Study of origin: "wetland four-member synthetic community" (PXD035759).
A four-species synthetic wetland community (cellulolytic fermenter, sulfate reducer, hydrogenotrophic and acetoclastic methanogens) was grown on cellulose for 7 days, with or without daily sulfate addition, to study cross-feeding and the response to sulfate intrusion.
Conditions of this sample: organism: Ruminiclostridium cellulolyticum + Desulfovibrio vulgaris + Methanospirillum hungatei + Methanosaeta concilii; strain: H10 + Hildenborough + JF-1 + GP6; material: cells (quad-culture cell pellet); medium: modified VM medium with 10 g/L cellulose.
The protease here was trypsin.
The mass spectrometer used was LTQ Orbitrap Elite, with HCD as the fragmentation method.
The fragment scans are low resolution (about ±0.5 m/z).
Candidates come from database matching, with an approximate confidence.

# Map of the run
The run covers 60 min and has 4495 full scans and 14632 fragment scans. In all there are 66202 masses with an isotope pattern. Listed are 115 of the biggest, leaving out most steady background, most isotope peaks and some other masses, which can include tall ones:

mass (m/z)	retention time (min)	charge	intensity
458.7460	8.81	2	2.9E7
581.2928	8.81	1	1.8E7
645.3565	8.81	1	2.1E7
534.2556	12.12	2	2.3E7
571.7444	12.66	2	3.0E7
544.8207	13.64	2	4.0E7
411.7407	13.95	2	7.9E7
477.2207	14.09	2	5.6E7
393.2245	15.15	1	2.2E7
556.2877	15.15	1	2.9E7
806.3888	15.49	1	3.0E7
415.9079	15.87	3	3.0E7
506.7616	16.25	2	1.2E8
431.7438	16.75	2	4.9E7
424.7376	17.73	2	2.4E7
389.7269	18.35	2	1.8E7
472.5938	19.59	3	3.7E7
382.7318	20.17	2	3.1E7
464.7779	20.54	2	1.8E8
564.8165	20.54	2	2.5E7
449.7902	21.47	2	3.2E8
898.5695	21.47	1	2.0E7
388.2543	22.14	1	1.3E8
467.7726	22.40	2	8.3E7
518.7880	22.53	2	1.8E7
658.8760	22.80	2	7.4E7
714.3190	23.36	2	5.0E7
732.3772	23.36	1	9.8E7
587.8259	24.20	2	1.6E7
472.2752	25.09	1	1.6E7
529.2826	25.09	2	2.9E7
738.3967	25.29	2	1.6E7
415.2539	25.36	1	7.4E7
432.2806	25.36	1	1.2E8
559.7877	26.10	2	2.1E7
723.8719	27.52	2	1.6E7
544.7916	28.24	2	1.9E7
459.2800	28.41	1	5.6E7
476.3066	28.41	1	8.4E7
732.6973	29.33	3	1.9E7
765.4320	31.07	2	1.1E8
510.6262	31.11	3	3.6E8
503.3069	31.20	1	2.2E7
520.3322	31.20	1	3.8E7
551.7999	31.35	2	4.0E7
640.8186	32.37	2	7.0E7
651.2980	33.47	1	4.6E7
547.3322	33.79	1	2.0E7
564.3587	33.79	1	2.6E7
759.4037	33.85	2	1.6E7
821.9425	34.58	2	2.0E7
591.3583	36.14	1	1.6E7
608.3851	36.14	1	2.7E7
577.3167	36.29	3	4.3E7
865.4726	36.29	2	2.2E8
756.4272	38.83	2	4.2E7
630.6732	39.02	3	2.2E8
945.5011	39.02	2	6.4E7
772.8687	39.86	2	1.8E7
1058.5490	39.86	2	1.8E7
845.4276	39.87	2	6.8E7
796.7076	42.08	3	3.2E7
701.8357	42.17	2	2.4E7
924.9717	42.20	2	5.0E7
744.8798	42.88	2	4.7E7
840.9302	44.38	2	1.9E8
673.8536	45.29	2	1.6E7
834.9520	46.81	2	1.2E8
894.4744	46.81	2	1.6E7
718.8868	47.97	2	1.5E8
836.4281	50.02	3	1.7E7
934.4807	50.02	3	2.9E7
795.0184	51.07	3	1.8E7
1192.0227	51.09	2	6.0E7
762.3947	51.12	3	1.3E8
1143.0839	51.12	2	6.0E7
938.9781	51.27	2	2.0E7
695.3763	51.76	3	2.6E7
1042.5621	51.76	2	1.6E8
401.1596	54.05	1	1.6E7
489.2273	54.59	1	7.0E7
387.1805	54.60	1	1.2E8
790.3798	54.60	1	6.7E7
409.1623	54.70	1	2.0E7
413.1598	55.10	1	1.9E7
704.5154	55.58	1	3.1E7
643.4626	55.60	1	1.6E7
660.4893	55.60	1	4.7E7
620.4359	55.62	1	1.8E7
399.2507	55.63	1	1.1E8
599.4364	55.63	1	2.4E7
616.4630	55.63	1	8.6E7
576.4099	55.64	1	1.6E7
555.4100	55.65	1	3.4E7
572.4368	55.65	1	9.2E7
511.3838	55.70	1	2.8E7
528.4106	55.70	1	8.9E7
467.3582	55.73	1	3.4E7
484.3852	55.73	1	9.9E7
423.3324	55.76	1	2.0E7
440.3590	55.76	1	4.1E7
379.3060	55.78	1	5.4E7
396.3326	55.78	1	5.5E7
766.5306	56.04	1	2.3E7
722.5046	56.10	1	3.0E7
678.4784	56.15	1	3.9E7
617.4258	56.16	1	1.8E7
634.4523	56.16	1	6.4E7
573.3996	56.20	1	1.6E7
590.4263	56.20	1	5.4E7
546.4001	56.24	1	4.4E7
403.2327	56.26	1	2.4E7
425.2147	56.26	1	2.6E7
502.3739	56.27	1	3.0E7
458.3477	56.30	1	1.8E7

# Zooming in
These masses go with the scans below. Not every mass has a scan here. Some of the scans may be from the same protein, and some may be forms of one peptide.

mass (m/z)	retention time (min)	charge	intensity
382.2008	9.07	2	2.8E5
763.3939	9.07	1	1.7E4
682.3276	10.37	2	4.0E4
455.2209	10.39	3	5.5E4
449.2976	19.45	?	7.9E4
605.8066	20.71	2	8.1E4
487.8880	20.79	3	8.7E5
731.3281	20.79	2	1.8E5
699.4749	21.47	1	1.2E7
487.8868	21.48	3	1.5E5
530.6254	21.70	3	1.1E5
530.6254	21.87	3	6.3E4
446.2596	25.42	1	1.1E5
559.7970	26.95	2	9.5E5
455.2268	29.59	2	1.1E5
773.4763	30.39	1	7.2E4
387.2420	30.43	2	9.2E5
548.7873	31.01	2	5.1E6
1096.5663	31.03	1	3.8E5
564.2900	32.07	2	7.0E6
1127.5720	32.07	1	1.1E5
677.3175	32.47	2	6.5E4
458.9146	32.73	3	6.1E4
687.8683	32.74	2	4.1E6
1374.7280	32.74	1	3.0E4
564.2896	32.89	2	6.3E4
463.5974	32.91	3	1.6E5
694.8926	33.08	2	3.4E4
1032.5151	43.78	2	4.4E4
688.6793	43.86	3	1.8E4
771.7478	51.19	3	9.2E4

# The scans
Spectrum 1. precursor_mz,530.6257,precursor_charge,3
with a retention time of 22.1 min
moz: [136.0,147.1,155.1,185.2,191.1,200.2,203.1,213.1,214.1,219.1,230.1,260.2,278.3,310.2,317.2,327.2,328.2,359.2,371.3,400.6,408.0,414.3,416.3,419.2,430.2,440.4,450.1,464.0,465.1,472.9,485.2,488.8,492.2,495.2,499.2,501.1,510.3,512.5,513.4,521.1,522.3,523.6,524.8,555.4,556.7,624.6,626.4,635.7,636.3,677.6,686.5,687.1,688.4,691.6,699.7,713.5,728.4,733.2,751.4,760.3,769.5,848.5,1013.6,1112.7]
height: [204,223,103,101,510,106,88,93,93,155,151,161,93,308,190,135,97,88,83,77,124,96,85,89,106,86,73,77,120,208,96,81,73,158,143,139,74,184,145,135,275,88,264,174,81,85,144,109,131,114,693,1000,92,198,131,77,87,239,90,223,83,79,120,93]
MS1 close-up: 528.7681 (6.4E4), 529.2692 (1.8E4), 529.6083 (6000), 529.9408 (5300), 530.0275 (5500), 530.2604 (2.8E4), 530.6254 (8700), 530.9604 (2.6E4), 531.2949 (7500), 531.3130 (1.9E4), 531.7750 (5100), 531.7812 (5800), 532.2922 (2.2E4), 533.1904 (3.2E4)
Fragment ions: 686.5: y13++, 191.1: a2, 524.8: prec-H2O+++, 147.1: y1, 555.4: y5, 260.2: y2, 219.1: b2, 626.4: y6, 636.3: y12++, 1013.6: y10, 430.2: b8-H2O++, 278.3: y5++, 359.2: y3, 440.4: y4-H2O, 713.5: y7
Best hit: AFTTRGNESAPVVIK (confidence 0.99)

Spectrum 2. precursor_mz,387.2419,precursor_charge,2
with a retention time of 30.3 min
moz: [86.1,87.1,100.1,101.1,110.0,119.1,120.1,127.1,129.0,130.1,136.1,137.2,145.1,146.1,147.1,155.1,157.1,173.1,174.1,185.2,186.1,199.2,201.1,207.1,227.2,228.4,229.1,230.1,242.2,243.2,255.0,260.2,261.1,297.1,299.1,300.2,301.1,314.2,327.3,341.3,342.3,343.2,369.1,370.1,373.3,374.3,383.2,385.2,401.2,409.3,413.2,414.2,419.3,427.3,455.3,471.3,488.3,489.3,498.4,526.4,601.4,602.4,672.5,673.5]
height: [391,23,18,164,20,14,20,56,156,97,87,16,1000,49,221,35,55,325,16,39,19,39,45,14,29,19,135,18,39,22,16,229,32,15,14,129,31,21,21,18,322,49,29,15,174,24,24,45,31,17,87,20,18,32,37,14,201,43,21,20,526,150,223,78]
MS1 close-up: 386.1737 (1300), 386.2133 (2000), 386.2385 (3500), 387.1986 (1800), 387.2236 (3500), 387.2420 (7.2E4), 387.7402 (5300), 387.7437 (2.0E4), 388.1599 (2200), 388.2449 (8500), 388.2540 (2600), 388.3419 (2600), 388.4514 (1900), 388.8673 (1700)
Fragment ions: 145.1: a2, 601.4: y5, 86.1: immonium L/I, 173.1: b2, 260.2: y2, 672.5: y6, 147.1: y1, 488.3: y4, 373.3: y3, 129.0: y1-H2O, 602.4: y5 13C, 673.5: y6 13C, 489.3: y4 13C, 242.2: y2-H2O, 155.1: b2-H2O, 401.2: b4, 374.3: y3 13C, 383.2: b4-H2O
Best hit: TALDLLK (confidence 0.99)

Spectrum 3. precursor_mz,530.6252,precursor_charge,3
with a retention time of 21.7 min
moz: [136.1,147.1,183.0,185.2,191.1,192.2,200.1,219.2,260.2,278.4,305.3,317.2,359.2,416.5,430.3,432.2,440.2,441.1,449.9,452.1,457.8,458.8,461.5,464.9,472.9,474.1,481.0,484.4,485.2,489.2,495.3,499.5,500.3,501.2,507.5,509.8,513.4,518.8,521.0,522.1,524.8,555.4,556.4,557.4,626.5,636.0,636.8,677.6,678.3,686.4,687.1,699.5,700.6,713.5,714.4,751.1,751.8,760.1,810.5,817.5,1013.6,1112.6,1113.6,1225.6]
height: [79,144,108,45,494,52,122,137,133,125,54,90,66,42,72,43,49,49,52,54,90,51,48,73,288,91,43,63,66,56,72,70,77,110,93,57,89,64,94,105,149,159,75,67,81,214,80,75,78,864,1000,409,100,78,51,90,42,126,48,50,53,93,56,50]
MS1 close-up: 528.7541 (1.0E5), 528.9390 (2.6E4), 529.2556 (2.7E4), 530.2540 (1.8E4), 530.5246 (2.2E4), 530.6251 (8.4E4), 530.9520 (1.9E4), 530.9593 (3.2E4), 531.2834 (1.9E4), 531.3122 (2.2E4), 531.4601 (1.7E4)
The same precursor as scan 1 and at about the same time. The peaks in common include that scan's y3, y5, y5++, y6, y7, y10, y12++ and y13++.
Fragment ions: 686.4: y13++, 191.1: a2, 636.0: y12++, 555.4: y5, 524.8: prec-H2O+++, 147.1: y1, 219.2: b2, 260.2: y2, 760.1: y14++, 278.4: y5++, 507.5: y10++, 751.1: y14-H2O++, 626.5: y6, 713.5: y7, 556.4: y5 13C, 359.2: y3, 1013.6: y10
Best hit: AFTTRGNESAPVVIK (confidence 0.99)

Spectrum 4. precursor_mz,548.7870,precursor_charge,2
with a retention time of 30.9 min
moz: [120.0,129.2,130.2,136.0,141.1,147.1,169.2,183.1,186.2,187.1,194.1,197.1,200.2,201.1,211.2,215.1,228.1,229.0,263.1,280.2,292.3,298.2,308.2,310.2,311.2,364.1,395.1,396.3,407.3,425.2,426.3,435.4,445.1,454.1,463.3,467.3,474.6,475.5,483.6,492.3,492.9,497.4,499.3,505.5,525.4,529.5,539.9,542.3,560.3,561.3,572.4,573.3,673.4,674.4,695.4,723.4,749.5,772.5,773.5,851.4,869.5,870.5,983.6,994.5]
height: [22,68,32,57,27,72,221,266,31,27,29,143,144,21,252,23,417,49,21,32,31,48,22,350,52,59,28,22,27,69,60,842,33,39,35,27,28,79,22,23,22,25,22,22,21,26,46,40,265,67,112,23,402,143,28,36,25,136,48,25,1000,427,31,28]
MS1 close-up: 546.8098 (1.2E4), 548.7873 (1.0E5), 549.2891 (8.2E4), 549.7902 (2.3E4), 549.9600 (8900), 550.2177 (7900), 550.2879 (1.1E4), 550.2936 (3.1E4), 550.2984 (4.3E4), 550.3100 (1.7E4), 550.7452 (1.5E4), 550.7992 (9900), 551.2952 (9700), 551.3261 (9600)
Fragment ions: 869.5: y7, 435.4: y7++, 870.5: y7 13C, 228.1: b2, 673.4: y5, 310.2: y2, 211.2: b2-NH3, 200.2: a2, 674.4: y5 13C, 772.5: y6, 572.4: y4, 147.1: y1, 425.2: y3, 129.2: y1-H2O, 136.0: immonium Y, 773.5: y6 13C, 983.6: y8, 292.3: y2-H2O, 497.4: a5, 851.4: y7-H2O, 573.3: y4 13C, 492.3: y8++, 308.2: b3-NH3, 525.4: b5
Best hit: LNPVTFDYK (confidence 0.99)

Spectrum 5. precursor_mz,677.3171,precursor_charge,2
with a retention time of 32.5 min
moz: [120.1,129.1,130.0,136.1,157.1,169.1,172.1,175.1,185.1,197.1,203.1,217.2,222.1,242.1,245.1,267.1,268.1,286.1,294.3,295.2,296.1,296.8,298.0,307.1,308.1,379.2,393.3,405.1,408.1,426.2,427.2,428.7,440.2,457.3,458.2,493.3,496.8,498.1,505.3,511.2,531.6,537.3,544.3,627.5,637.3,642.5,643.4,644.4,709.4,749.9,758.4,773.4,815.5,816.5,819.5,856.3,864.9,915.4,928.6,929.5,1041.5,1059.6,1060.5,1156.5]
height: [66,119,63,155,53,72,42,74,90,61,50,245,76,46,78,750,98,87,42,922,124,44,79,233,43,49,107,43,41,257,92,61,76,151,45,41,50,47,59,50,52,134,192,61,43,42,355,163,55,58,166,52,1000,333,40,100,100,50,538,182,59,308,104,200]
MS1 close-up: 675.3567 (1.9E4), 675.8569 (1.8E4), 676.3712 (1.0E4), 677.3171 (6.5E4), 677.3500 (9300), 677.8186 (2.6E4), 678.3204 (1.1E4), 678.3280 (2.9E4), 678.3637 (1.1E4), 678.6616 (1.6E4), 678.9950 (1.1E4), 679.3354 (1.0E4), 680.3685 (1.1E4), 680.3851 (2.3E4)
Fragment ions: 815.5: y8, 295.2: b2, 267.1: a2, 928.6: y9, 643.4: y6, 816.5: y8 13C, 1059.6: y10, 426.2: b3, 544.3: y5, 929.5: y9 13C, 758.4: y7, 644.4: y6 13C, 136.1: immonium Y, 457.3: y4, 1060.5: y10 13C, 427.2: b3 13C, 440.2: y4-NH3, 175.1: y1, 1041.5: y10-H2O, 511.2: a4, 458.2: y4 13C
Best hit: MYMIGDVSPNAR (confidence 0.99)

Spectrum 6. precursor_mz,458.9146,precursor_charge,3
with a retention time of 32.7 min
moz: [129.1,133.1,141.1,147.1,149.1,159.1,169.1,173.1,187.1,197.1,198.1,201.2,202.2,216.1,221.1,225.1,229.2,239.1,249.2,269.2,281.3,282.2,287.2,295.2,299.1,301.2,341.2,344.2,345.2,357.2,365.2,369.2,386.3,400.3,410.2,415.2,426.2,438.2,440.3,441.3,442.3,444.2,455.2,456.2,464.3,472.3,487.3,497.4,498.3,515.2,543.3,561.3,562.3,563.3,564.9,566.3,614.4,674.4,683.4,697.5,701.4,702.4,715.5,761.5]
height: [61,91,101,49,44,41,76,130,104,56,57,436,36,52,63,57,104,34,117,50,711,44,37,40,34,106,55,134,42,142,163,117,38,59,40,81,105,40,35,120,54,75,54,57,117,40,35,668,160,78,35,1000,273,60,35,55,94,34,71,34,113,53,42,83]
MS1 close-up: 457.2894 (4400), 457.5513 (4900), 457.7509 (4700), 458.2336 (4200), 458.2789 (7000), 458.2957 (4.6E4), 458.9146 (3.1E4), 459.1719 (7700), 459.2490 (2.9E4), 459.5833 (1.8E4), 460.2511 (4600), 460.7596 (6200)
Fragment ions: 561.3: y5, 281.3: y5++, 201.2: a2, 562.3: y5 13C, 365.2: y3, 357.2: b3, 464.3: y4, 701.4: b7, 426.2: b4-H2O, 229.2: b2, 614.4: b6, 761.5: y7, 515.2: b5, 444.2: b4, 683.4: b7-H2O, 702.4: b7 13C, 147.1: y1, 543.3: y5-H2O, 674.4: y6
Best hit: DIQSAVSIPVM[Oxidation]AK (confidence 0.99)

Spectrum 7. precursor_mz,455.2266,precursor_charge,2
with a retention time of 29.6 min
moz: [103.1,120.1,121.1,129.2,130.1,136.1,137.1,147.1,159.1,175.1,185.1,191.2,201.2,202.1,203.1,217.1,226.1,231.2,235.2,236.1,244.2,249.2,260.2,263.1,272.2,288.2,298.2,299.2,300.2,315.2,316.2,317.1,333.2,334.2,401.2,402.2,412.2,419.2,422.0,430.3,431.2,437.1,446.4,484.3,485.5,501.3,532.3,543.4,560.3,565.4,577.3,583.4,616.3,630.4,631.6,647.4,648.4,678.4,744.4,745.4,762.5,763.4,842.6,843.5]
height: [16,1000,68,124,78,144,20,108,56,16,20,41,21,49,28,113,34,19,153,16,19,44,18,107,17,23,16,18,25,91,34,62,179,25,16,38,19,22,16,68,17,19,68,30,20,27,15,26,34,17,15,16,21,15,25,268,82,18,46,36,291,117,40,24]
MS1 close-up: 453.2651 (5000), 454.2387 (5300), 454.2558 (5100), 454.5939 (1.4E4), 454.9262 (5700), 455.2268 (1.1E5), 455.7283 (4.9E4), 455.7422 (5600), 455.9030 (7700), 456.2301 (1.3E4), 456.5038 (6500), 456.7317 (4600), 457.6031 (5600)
Fragment ions: 762.5: y6, 647.4: y5, 333.2: y2, 235.2: a2, 129.2: y1-H2O, 763.4: b6, 147.1: y1, 263.1: b2, 315.2: y2-H2O, 648.4: y5 13C, 159.1: immonium W, 744.4: y6-H2O, 543.4: y4-NH3
Best hit: FDSNLWK (confidence 0.99)

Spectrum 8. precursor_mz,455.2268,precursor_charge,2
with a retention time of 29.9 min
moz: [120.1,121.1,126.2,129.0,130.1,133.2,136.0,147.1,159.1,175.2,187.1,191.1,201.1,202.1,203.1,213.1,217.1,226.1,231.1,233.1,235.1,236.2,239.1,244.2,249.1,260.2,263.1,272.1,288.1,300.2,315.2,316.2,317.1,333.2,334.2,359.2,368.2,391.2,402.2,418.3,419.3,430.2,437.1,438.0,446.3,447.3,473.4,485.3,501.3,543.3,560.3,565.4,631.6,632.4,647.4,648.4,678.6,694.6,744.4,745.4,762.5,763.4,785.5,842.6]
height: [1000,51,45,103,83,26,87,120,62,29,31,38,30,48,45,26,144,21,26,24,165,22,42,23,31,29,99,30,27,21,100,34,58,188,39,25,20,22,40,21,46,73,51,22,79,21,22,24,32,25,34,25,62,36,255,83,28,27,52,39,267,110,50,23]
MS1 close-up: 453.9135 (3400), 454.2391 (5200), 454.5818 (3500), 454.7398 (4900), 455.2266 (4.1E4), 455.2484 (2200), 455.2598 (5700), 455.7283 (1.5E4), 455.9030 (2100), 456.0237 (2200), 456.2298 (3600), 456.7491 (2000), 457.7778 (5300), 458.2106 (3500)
The same precursor as scan 7 and at about the same time. Shared peaks include that scan's b2, y1, y2, y5 and y6.
Fragment ions: 762.5: y6, 647.4: y5, 333.2: y2, 235.1: a2, 147.1: y1, 129.0: y1-H2O, 315.2: y2-H2O, 263.1: b2, 648.4: y5 13C, 159.1: immonium W, 744.4: y6-H2O, 543.3: y4-NH3
Best hit: FDSNLWK (confidence 0.99)

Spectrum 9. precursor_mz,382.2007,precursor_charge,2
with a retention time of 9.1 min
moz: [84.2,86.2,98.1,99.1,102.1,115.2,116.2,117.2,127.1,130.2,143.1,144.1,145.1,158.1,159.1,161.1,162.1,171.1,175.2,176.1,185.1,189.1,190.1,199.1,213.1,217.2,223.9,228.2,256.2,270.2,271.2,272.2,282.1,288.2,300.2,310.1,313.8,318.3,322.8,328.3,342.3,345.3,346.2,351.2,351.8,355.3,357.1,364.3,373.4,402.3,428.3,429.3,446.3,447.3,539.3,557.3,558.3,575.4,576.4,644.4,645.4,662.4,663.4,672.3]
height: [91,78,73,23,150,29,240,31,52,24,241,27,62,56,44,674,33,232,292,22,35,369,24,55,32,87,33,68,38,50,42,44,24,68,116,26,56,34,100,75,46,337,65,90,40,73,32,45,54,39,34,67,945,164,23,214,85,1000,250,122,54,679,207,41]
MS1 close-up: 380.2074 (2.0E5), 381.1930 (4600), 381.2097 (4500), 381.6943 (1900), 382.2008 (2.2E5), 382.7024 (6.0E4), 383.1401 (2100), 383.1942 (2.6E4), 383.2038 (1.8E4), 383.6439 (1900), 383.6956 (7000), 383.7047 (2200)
Fragment ions: 575.4: y5, 446.3: y4, 662.4: y6, 161.1: a2, 189.1: b2, 345.3: y3, 175.2: y1, 576.4: y5 13C, 171.1: b2-H2O, 557.3: y5-H2O, 663.4: y6 13C, 447.3: y4 13C, 644.4: y6-H2O, 300.2: b3-H2O, 322.8: y6-H2O++, 86.2: immonium L/I, 328.3: y3-NH3, 429.3: y4-NH3, 158.1: y1-NH3, 270.2: y2-H2O, 428.3: y4-H2O
Best hit: TSETGIR (confidence 0.99)

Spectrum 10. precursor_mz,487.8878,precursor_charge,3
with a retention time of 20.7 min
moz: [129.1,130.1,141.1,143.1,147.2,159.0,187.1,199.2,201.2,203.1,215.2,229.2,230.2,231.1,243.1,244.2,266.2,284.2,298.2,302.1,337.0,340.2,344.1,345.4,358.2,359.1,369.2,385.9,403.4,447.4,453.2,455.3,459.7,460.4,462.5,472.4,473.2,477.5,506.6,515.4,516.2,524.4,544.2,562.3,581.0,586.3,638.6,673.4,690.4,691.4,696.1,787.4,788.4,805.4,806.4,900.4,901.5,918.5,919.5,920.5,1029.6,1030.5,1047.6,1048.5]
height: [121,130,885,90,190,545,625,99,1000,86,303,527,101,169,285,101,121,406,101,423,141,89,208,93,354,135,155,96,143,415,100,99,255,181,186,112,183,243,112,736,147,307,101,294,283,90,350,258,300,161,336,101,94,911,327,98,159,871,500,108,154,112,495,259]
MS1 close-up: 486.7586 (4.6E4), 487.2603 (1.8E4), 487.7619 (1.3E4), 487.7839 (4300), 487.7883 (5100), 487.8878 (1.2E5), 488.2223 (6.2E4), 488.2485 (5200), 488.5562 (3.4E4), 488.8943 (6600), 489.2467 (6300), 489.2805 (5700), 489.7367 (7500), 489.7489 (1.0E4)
Fragment ions: 805.4: y6, 918.5: y7, 187.1: b2, 159.0: a2, 919.5: y7 13C, 1047.6: y8, 302.1: b3, 447.4: y3, 284.2: y2, 638.6: y10++, 696.1: y11++, 806.4: y6 13C, 524.4: y8++, 690.4: y5, 562.3: y4, 581.0: y9++ or b10-H2O++, 1048.5: y8 13C, 673.4: y5-NH3, 459.7: y7++, 147.2: y1, 691.4: y5 13C, 901.5: y7-NH3, 403.4: y6++, 130.1: y1-NH3, 129.1: y1-H2O, 266.2: y2-H2O, 544.2: b5, 787.4: y6-H2O, 900.4: b8
Best hit: ADDLELDQDYHK (confidence 0.99)

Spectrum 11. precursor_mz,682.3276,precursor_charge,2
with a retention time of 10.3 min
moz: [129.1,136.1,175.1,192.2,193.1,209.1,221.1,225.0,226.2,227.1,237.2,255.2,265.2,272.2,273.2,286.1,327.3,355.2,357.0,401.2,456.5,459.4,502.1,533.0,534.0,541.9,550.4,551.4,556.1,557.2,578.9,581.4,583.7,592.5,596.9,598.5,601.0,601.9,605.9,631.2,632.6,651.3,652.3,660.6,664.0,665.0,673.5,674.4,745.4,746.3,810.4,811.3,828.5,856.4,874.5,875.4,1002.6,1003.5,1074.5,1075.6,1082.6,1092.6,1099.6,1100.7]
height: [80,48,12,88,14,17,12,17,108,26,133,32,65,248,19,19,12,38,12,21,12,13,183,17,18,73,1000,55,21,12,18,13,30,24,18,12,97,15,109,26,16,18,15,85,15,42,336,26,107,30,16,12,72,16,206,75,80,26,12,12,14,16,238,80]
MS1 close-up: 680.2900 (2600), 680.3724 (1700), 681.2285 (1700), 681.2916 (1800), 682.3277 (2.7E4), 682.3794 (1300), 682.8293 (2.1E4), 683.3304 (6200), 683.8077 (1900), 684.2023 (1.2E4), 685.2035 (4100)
Fragment ions: 550.4: y9++, 673.5: prec-H2O++, 272.2: y2, 1099.6: y9, 874.5: y7, 502.1: y8++, 237.2: a2, 745.4: y6, 601.0: y10++, 1002.6: y8, 1100.7: y9 13C, 875.4: y7 13C, 265.2: b2, 255.2: y2-NH3, 746.3: y6 13C, 1003.5: y8 13C, 401.2: y3
Best hit: YTPKENETEPR (confidence 0.99)

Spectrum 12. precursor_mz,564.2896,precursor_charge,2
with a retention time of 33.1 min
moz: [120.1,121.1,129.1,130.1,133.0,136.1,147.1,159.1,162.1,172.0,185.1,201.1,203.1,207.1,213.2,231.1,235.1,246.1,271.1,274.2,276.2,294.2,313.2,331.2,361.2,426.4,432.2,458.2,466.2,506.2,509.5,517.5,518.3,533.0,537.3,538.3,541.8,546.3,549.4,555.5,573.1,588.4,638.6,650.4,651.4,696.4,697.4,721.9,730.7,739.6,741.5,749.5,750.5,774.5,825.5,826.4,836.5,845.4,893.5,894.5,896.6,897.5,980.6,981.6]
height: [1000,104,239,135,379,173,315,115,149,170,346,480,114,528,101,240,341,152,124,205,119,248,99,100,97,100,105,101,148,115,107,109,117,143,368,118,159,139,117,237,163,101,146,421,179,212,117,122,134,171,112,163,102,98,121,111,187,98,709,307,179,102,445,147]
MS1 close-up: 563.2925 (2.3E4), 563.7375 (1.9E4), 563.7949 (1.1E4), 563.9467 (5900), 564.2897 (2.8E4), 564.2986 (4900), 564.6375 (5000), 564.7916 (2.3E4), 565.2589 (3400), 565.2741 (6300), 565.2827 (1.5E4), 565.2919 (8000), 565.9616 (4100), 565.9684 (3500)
Fragment ions: 893.5: y9, 207.1: a2, 980.6: y10, 650.4: y6, 537.3: y5, 235.1: b2, 147.1: y1, 894.5: y9 13C, 294.2: y2, 129.1: y1-H2O, 555.5: prec-H2O++, 274.2: b3-H2O, 836.5: y8, 651.4: y6 13C, 749.5: y7, 466.2: y4, 276.2: y2-H2O, 538.3: y5 13C, 750.5: y7 13C, 361.2: b4-H2O
Best hit: FSGSVIAGDFK (confidence 0.99)

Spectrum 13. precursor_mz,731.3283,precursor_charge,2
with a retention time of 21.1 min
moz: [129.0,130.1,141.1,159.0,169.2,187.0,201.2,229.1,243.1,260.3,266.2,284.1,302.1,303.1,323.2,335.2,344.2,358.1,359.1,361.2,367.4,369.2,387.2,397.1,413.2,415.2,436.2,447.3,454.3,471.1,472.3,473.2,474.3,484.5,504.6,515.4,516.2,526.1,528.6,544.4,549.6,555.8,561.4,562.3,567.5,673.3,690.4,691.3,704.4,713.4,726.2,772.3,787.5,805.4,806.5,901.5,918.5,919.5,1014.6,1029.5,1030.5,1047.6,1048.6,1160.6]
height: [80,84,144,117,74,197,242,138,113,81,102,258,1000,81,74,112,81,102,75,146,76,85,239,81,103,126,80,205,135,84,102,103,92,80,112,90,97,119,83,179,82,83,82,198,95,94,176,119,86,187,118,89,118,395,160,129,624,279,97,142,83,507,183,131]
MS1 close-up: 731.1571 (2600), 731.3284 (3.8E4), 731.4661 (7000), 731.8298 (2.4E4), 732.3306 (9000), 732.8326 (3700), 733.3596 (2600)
The same neutral mass as scan 10, at another charge and at about the same time. Recurring here: that scan's b3, b5, y3, y4, y5, y6, y7 and y8.
Fragment ions: 302.1: b3, 918.5: y7, 1047.6: y8, 805.4: y6, 919.5: y7 13C, 284.1: y2 or b3-H2O, 387.2: a4, 447.3: y3, 562.3: y4, 187.0: b2, 1048.6: y8 13C, 544.4: b5, 690.4: y5, 806.5: y6 13C, 1029.5: y8-H2O, 1160.6: y9, 415.2: b4, 159.0: a2, 266.2: y2-H2O, 516.2: a5, 673.3: y5-NH3, 772.3: b7, 130.1: y1-NH3, 1030.5: y8-H2O 13C, 397.1: b4-H2O, 169.2: b2-H2O
Best hit: ADDLELDQDYHK (confidence 0.99)

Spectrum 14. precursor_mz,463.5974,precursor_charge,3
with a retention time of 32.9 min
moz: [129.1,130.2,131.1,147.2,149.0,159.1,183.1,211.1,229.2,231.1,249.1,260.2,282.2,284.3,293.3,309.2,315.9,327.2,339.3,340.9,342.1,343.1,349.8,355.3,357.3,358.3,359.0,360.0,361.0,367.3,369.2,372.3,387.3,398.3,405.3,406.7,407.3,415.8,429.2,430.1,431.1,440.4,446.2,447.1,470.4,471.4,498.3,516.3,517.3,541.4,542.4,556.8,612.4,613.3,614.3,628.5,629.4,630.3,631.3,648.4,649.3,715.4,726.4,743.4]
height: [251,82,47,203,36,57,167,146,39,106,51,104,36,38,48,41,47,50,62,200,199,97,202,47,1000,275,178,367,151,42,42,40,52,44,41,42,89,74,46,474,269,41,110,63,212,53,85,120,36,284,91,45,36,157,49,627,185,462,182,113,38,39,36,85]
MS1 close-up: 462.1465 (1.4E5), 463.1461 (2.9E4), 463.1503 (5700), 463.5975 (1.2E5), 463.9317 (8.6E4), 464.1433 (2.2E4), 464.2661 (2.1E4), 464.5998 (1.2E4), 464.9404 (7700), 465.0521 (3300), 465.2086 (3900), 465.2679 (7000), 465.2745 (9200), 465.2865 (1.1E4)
Fragment ions: 357.3: y3, 628.5: y6, 630.3: y11++ or b5-H2O, 541.4: y5, 358.3: y3 13C, 129.1: y1-H2O, 470.4: y4, 147.2: y1, 629.4: y6 13C, 516.3: b4-H2O, 648.4: b5, 260.2: y2, 542.4: y5 13C, 743.4: b6-H2O, 339.3: y3-H2O, 471.4: y4 13C, 387.3: b3-H2O, 249.1: a2, 405.3: b3, 649.3: b5 13C
Best hit: EFKENISALPLK (confidence 0.99)

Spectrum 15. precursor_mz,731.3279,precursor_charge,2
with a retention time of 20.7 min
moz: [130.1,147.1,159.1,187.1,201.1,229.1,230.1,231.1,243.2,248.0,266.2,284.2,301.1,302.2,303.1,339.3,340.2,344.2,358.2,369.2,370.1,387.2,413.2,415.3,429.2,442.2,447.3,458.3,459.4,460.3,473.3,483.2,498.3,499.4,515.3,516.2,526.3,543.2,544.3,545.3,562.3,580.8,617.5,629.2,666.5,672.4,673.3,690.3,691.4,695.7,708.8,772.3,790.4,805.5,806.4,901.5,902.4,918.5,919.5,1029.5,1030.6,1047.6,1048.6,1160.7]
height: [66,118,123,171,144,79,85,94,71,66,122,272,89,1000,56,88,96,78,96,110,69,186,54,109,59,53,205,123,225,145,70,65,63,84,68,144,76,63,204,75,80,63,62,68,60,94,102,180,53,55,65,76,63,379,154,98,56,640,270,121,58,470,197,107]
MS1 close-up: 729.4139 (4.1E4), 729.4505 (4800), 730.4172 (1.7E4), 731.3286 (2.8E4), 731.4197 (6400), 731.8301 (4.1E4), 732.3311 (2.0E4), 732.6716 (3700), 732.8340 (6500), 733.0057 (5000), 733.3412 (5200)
Same neutral mass as scan 10, at another charge and at about the same time. The peaks in common include scan 10's y1, y2, y3, y4, y5, y6, y7 and y8.
Fragment ions: 302.2: b3, 918.5: y7, 1047.6: y8, 805.5: y6, 284.2: y2, 919.5: y7 13C, 447.3: y3, 544.3: b5, 1048.6: y8 13C, 387.2: a4, 690.3: y5, 187.1: b2, 806.4: y6 13C, 516.2: a5, 159.1: a2, 266.2: y2-H2O, 1029.5: y8-H2O, 147.1: y1, 415.3: b4, 1160.7: y9, 673.3: y5-NH3, 901.5: y7-NH3, 672.4: y5-H2O, 562.3: y4, 772.3: b7, 526.3: b5-H2O, 515.3: y8-H2O++, 130.1: y1-NH3, 580.8: y9++, 902.4: y7-NH3 13C, 691.4: y5 13C
Best hit: ADDLELDQDYHK (confidence 0.99)

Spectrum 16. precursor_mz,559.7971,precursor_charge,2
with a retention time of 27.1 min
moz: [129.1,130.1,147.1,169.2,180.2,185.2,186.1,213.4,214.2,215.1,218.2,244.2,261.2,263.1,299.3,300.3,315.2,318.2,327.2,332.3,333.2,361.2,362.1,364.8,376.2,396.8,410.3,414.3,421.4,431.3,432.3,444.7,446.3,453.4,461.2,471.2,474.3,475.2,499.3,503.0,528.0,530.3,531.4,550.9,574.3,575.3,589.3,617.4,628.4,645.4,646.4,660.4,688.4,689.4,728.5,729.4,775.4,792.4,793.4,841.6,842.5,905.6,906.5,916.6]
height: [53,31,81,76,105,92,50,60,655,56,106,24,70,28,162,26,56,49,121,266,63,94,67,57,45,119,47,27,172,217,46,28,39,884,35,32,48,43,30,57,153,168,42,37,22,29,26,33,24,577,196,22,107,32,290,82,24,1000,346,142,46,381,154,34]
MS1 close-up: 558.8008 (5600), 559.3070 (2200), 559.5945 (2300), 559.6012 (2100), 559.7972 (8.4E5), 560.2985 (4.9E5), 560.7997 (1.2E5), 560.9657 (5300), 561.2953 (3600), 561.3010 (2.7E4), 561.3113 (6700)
Fragment ions: 792.4: y7, 453.4: y8++, 214.2: b3, 645.4: y6, 905.6: y8, 793.4: y7 13C, 332.3: y3, 431.3: y4, 646.4: y6 13C, 530.3: y5, 299.3: a4, 906.5: y8 13C, 327.2: b4, 396.8: y7++, 688.4: b7, 218.2: y2, 147.1: y1, 315.2: y3-NH3, 129.1: y1-H2O, 474.3: b5, 432.3: y4 13C, 446.3: a5, 550.9: prec-H2O++, 689.4: b7 13C, 414.3: y4-NH3, 589.3: b6, 775.4: y7-NH3, 628.4: y6-NH3, 660.4: a7
Best hit: GGVIM[Oxidation]DVVNAK (confidence 0.99)

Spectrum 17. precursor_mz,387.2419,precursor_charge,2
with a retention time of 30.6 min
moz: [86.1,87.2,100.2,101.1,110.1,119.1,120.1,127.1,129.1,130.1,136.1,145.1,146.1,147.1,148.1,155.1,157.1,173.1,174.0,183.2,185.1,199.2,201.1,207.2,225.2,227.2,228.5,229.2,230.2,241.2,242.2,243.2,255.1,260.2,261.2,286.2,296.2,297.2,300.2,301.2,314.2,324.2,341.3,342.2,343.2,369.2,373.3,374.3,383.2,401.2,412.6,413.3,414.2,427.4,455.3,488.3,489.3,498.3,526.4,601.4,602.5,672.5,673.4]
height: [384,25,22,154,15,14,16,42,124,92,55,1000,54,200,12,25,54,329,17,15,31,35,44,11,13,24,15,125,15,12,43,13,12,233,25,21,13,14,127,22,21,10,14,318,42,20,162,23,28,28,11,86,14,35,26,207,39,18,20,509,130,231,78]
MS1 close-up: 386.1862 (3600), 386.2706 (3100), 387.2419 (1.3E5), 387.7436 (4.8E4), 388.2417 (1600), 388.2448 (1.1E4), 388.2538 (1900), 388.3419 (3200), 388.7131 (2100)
The same precursor as scan 2 and at about the same time. The peaks in common include scan 2's b2, b4, y1, y2, y3, y4, y5 and y6.
Fragment ions: 145.1: a2, 601.4: y5, 86.1: immonium L/I, 173.1: b2, 260.2: y2, 672.5: y6, 488.3: y4, 147.1: y1, 373.3: y3, 602.5: y5 13C, 129.1: y1-H2O, 673.4: y6 13C, 242.2: y2-H2O, 489.3: y4 13C, 401.2: b4, 383.2: b4-H2O, 155.1: b2-H2O, 374.3: y3 13C, 286.2: b3
Best hit: TALDLLK (confidence 0.99)

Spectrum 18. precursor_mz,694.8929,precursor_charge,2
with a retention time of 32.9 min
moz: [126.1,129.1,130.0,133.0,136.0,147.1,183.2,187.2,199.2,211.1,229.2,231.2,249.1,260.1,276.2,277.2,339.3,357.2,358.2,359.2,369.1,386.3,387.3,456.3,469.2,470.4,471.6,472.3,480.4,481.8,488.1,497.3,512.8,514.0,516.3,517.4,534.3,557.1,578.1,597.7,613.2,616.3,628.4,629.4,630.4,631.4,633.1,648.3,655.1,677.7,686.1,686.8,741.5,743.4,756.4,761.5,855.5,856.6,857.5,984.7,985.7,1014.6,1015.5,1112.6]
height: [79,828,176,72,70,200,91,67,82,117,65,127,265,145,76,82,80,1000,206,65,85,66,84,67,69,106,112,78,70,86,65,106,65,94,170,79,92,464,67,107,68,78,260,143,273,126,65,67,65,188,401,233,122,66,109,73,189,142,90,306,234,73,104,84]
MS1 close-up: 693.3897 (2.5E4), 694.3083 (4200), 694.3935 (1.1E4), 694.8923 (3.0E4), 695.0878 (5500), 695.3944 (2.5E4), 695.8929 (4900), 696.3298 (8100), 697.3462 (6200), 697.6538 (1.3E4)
Same neutral mass as scan 14, in a different charge state and at about the same time. Shared peaks include scan 14's b5, y1, y2, y3, y4 and y6.
Fragment ions: 357.2: y3, 129.1: y1-H2O, 557.1: y10++, 686.1: prec-H2O++, 984.7: y9, 630.4: y11++ or b5-H2O, 249.1: a2, 628.4: y6, 985.7: y9 13C, 358.2: y3 13C, 147.1: y1, 855.5: y8, 516.3: b4-H2O, 260.1: y2, 741.5: y7, 470.4: y4, 1015.5: b9-NH3, 534.3: b4, 1112.6: y10, 387.3: b3-H2O, 277.2: b2, 339.3: y3-H2O, 517.4: b4-H2O 13C, 1014.6: b9-H2O, 761.5: b6, 648.3: b5, 743.4: b6-H2O
Best hit: EFKENISALPLK (confidence 0.99)

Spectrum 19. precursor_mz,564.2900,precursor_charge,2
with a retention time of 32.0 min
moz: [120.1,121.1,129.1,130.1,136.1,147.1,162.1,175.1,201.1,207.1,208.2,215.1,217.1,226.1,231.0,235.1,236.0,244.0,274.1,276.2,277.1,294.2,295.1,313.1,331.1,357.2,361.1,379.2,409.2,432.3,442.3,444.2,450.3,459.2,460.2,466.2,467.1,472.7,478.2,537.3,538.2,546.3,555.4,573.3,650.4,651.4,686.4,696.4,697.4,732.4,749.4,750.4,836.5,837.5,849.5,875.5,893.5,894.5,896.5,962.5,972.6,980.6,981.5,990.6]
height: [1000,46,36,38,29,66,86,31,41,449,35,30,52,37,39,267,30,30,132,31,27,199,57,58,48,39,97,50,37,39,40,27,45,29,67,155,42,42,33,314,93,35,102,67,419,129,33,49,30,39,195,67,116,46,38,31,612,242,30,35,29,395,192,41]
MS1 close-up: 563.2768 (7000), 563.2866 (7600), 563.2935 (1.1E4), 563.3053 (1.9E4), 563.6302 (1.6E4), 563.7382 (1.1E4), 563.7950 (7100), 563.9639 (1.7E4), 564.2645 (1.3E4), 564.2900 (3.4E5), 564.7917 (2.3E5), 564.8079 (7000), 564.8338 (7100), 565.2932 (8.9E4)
Same precursor as scan 12. Recurring here: that scan's y2, y4, y5, y6, y7, y8, y9 and y10.
Fragment ions: 893.5: y9, 207.1: a2, 650.4: y6, 980.6: y10, 537.3: y5, 235.1: b2, 894.5: y9 13C, 294.2: y2, 749.4: y7, 981.5: b10, 466.2: y4, 274.1: b3-H2O, 651.4: y6 13C, 836.5: y8, 555.4: prec-H2O++, 361.1: b4-H2O, 538.2: y5 13C, 460.2: b5-H2O, 750.4: y7 13C, 573.3: b6-H2O, 147.1: y1, 217.1: b2-H2O, 379.2: b4, 837.5: y8 13C, 450.3: a5, 467.1: y4 13C, 732.4: y7-NH3, 130.1: y1-NH3, 409.2: y3, 129.1: y1-H2O, 962.5: y10-H2O, 478.2: b5, 276.2: y2-H2O, 875.5: y9-H2O
Best hit: FSGSVIAGDFK (confidence 0.99)

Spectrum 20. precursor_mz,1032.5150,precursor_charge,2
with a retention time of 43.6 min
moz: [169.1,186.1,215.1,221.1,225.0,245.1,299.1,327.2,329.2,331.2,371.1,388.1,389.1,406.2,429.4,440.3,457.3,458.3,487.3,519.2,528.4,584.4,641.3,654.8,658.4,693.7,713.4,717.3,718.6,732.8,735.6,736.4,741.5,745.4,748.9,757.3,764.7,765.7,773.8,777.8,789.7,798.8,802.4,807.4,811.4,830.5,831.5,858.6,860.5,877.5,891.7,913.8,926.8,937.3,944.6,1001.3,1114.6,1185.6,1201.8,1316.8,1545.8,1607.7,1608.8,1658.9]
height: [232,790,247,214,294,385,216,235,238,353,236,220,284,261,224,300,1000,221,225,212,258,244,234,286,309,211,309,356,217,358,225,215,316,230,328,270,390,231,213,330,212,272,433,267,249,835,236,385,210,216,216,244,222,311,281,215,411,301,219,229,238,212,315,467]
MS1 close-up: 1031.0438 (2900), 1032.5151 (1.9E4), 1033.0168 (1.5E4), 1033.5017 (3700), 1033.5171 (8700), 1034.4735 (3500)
Fragment ions: 457.3: b4, 830.5: b7, 1658.9: b15, 1114.6: b10, 858.6: b16++, 717.3: b6, 440.3: b4-NH3, 389.1: y4-NH3, 944.6: b8, 406.2: y4, 1545.8: b14, 831.5: b7 13C, 327.2: b3-NH3, 1316.8: b12, 429.4: a4, 458.3: b4 13C, 388.1: y4-H2O, 1201.8: b11, 221.1: y2, 519.2: y5, 1607.7: y15
Best hit: KTNLPYINGLSDQTLGQSD (confidence 0.99)

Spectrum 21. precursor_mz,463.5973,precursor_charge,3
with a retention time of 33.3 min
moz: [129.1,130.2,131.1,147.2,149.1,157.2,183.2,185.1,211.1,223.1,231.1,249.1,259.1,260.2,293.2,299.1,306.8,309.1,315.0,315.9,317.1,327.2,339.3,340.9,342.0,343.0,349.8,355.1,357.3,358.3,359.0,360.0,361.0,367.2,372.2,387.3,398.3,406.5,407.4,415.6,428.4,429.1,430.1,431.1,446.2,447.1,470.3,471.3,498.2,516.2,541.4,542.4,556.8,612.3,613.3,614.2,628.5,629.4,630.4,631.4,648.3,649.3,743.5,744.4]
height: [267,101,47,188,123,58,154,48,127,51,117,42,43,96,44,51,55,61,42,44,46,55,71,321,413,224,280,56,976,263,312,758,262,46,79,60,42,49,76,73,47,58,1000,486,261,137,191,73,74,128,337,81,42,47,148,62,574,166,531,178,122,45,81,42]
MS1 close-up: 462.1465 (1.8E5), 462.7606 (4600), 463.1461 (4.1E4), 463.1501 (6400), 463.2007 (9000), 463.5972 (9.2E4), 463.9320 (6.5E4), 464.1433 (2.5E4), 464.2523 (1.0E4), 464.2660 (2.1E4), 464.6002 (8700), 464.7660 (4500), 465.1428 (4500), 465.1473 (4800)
The same precursor as scan 14 and at about the same time. Recurring here: scan 14's b5, y1, y2, y3, y4, y5 and y6.
Fragment ions: 357.3: y3, 628.5: y6, 630.4: y11++ or b5-H2O, 541.4: y5, 129.1: y1-H2O, 358.3: y3 13C, 470.3: y4, 147.2: y1, 629.4: y6 13C, 648.3: b5, 260.2: y2, 743.5: b6-H2O, 542.4: y5 13C, 471.3: y4 13C, 339.3: y3-H2O, 387.3: b3-H2O, 428.4: y8++, 649.3: b5 13C, 259.1: b2-H2O, 249.1: a2
Best hit: EFKENISALPLK (confidence 0.99)

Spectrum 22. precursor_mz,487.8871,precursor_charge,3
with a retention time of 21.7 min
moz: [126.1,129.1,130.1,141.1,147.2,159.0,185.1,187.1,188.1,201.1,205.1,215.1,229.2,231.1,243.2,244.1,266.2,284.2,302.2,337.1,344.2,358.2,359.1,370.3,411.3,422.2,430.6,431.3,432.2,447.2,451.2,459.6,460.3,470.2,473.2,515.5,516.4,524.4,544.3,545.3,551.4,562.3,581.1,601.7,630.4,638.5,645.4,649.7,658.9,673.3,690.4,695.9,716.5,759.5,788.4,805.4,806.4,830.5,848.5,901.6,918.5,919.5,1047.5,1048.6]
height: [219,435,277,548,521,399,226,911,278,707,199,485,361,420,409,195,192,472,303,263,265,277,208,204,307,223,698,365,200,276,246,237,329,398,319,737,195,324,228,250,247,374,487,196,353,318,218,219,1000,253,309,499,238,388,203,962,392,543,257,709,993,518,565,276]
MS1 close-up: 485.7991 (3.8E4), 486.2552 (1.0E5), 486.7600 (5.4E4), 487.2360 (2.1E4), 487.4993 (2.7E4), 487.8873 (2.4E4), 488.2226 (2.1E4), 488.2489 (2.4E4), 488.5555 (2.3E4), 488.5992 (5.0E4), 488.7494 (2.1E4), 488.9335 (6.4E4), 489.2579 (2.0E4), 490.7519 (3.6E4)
Same neutral mass as scan 15, in a different charge state. The peaks in common include that scan's y2, y3, y4, y5, y6, y7, y8 and y9++.
Fragment ions: 918.5: y7, 805.4: y6, 187.1: b2, 1047.5: y8, 147.2: y1, 919.5: y7 13C, 695.9: y11++, 581.1: y9++, 284.2: y2, 129.1: y1-H2O, 159.0: a2, 806.4: y6 13C, 562.3: y4, 524.4: y8++, 638.5: y10++, 690.4: y5, 302.2: b3, 447.2: y3, 1048.6: y8 13C, 673.3: y5-NH3, 545.3: y4-NH3, 459.6: y7++, 544.3: b5 or y4-H2O, 266.2: y2-H2O
Best hit: ADDLELDQDYHK (confidence 0.99)

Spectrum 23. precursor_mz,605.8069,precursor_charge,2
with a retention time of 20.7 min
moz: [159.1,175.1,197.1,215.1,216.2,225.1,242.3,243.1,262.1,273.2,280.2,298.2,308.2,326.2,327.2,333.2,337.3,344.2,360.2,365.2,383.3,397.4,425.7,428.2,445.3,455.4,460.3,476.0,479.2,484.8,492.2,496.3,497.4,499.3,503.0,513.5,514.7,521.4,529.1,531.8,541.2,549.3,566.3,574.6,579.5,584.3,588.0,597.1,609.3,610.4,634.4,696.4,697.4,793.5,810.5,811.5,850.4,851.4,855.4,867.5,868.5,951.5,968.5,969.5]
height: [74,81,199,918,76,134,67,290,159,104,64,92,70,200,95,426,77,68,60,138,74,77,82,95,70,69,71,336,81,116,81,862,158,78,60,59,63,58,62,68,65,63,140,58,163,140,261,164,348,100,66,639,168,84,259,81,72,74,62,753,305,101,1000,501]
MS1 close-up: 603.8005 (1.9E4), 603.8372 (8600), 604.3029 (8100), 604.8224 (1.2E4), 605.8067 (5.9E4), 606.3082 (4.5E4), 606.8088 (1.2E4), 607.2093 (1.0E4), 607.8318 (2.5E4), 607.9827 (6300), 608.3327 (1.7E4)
Fragment ions: 968.5: y9, 215.1: a2, 496.3: y4, 867.5: y8, 696.4: y6, 969.5: y9 13C, 333.2: y3, 609.3: y5, 868.5: y8 13C, 243.1: b2, 810.5: y7, 326.2: b3-H2O, 697.4: y6 13C, 597.1: prec-H2O++, 262.1: y2, 497.4: y4 13C, 584.3: b6-H2O, 225.1: b2-H2O, 484.8: y9++, 951.5: y9-NH3, 610.4: y5 13C, 793.5: y7-NH3, 479.2: y4-NH3, 811.5: y7 13C, 175.1: y1, 383.3: b4-H2O, 344.2: b3, 541.2: y10++
Best hit: ELTGNSLYASR (confidence 0.99)

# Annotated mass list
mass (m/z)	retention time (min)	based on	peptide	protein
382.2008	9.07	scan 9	TSETGIR	Peptidase S74 domain-containing protein (B8I245)
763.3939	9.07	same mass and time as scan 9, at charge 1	TSETGIR	Peptidase S74 domain-containing protein (B8I245)
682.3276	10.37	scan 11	YTPKENETEPR	Peptidase S74 domain-containing protein (B8I245)
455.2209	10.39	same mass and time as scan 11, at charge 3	YTPKENETEPR	Peptidase S74 domain-containing protein (B8I245)
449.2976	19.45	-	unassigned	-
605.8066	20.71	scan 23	ELTGNSLYASR	pdxS
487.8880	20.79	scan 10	ADDLELDQDYHK	Peptidase S74 domain-containing protein (B8I245)
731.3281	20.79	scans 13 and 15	ADDLELDQDYHK	Peptidase S74 domain-containing protein (B8I245)
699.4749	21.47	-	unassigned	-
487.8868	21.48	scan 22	ADDLELDQDYHK	Peptidase S74 domain-containing protein (B8I245)
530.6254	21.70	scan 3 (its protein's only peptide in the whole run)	AFTTRGNESAPVVIK	aroA (rests on one peptide)
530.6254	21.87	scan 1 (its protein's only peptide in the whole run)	AFTTRGNESAPVVIK	aroA (rests on one peptide)
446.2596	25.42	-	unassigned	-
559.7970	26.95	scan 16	GGVIM[Oxidation]DVVNAK	pdxS
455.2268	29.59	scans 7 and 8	FDSNLWK	Peptidase S74 domain-containing protein (B8I245)
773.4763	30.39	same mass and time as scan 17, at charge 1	TALDLLK	Peptidase S74 domain-containing protein (B8I245)
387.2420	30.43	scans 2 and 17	TALDLLK	Peptidase S74 domain-containing protein (B8I245)
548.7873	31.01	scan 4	LNPVTFDYK	Peptidase S74 domain-containing protein (B8I245)
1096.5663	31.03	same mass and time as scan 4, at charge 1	LNPVTFDYK	Peptidase S74 domain-containing protein (B8I245)
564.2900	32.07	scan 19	FSGSVIAGDFK	Peptidase S74 domain-containing protein (B8I245)
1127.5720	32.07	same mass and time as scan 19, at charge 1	FSGSVIAGDFK	Peptidase S74 domain-containing protein (B8I245)
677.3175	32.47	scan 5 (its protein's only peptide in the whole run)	MYMIGDVSPNAR	map (rests on one peptide)
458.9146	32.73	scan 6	DIQSAVSIPVM[Oxidation]AK	pdxS
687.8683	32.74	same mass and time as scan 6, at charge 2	DIQSAVSIPVM[Oxidation]AK	pdxS
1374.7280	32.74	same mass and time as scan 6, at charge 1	DIQSAVSIPVM[Oxidation]AK	pdxS
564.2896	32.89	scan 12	FSGSVIAGDFK	Peptidase S74 domain-containing protein (B8I245)
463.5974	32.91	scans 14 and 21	EFKENISALPLK	Peptidase S74 domain-containing protein (B8I245)
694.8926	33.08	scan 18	EFKENISALPLK	Peptidase S74 domain-containing protein (B8I245)
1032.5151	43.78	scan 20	KTNLPYINGLSDQTLGQSD	Peptidase S74 domain-containing protein (B8I245)
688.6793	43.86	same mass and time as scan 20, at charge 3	KTNLPYINGLSDQTLGQSD	Peptidase S74 domain-containing protein (B8I245)
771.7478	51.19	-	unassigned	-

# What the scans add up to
- Scans 2, 4, 7, 8, 9, 10, 11, 12, 13, 14, 15, 17, 18, 19, 20, 21 and 22: 9 peptides of Peptidase S74 domain-containing protein (Ccel_1519, B8I245). These scans cover residues 18-29, 204-222, 233-243, 316-326, 1075-1081, 1780-1786, 1814-1832 and 1834-1842 of its 1910 residues.
- Scans 6, 16 and 23: 3 peptides of Pyridoxal 5'-phosphate synthase subunit PdxS (pdxS, B8I363). These scans cover residues 17-27, 67-79 and 280-290 of its 292 residues.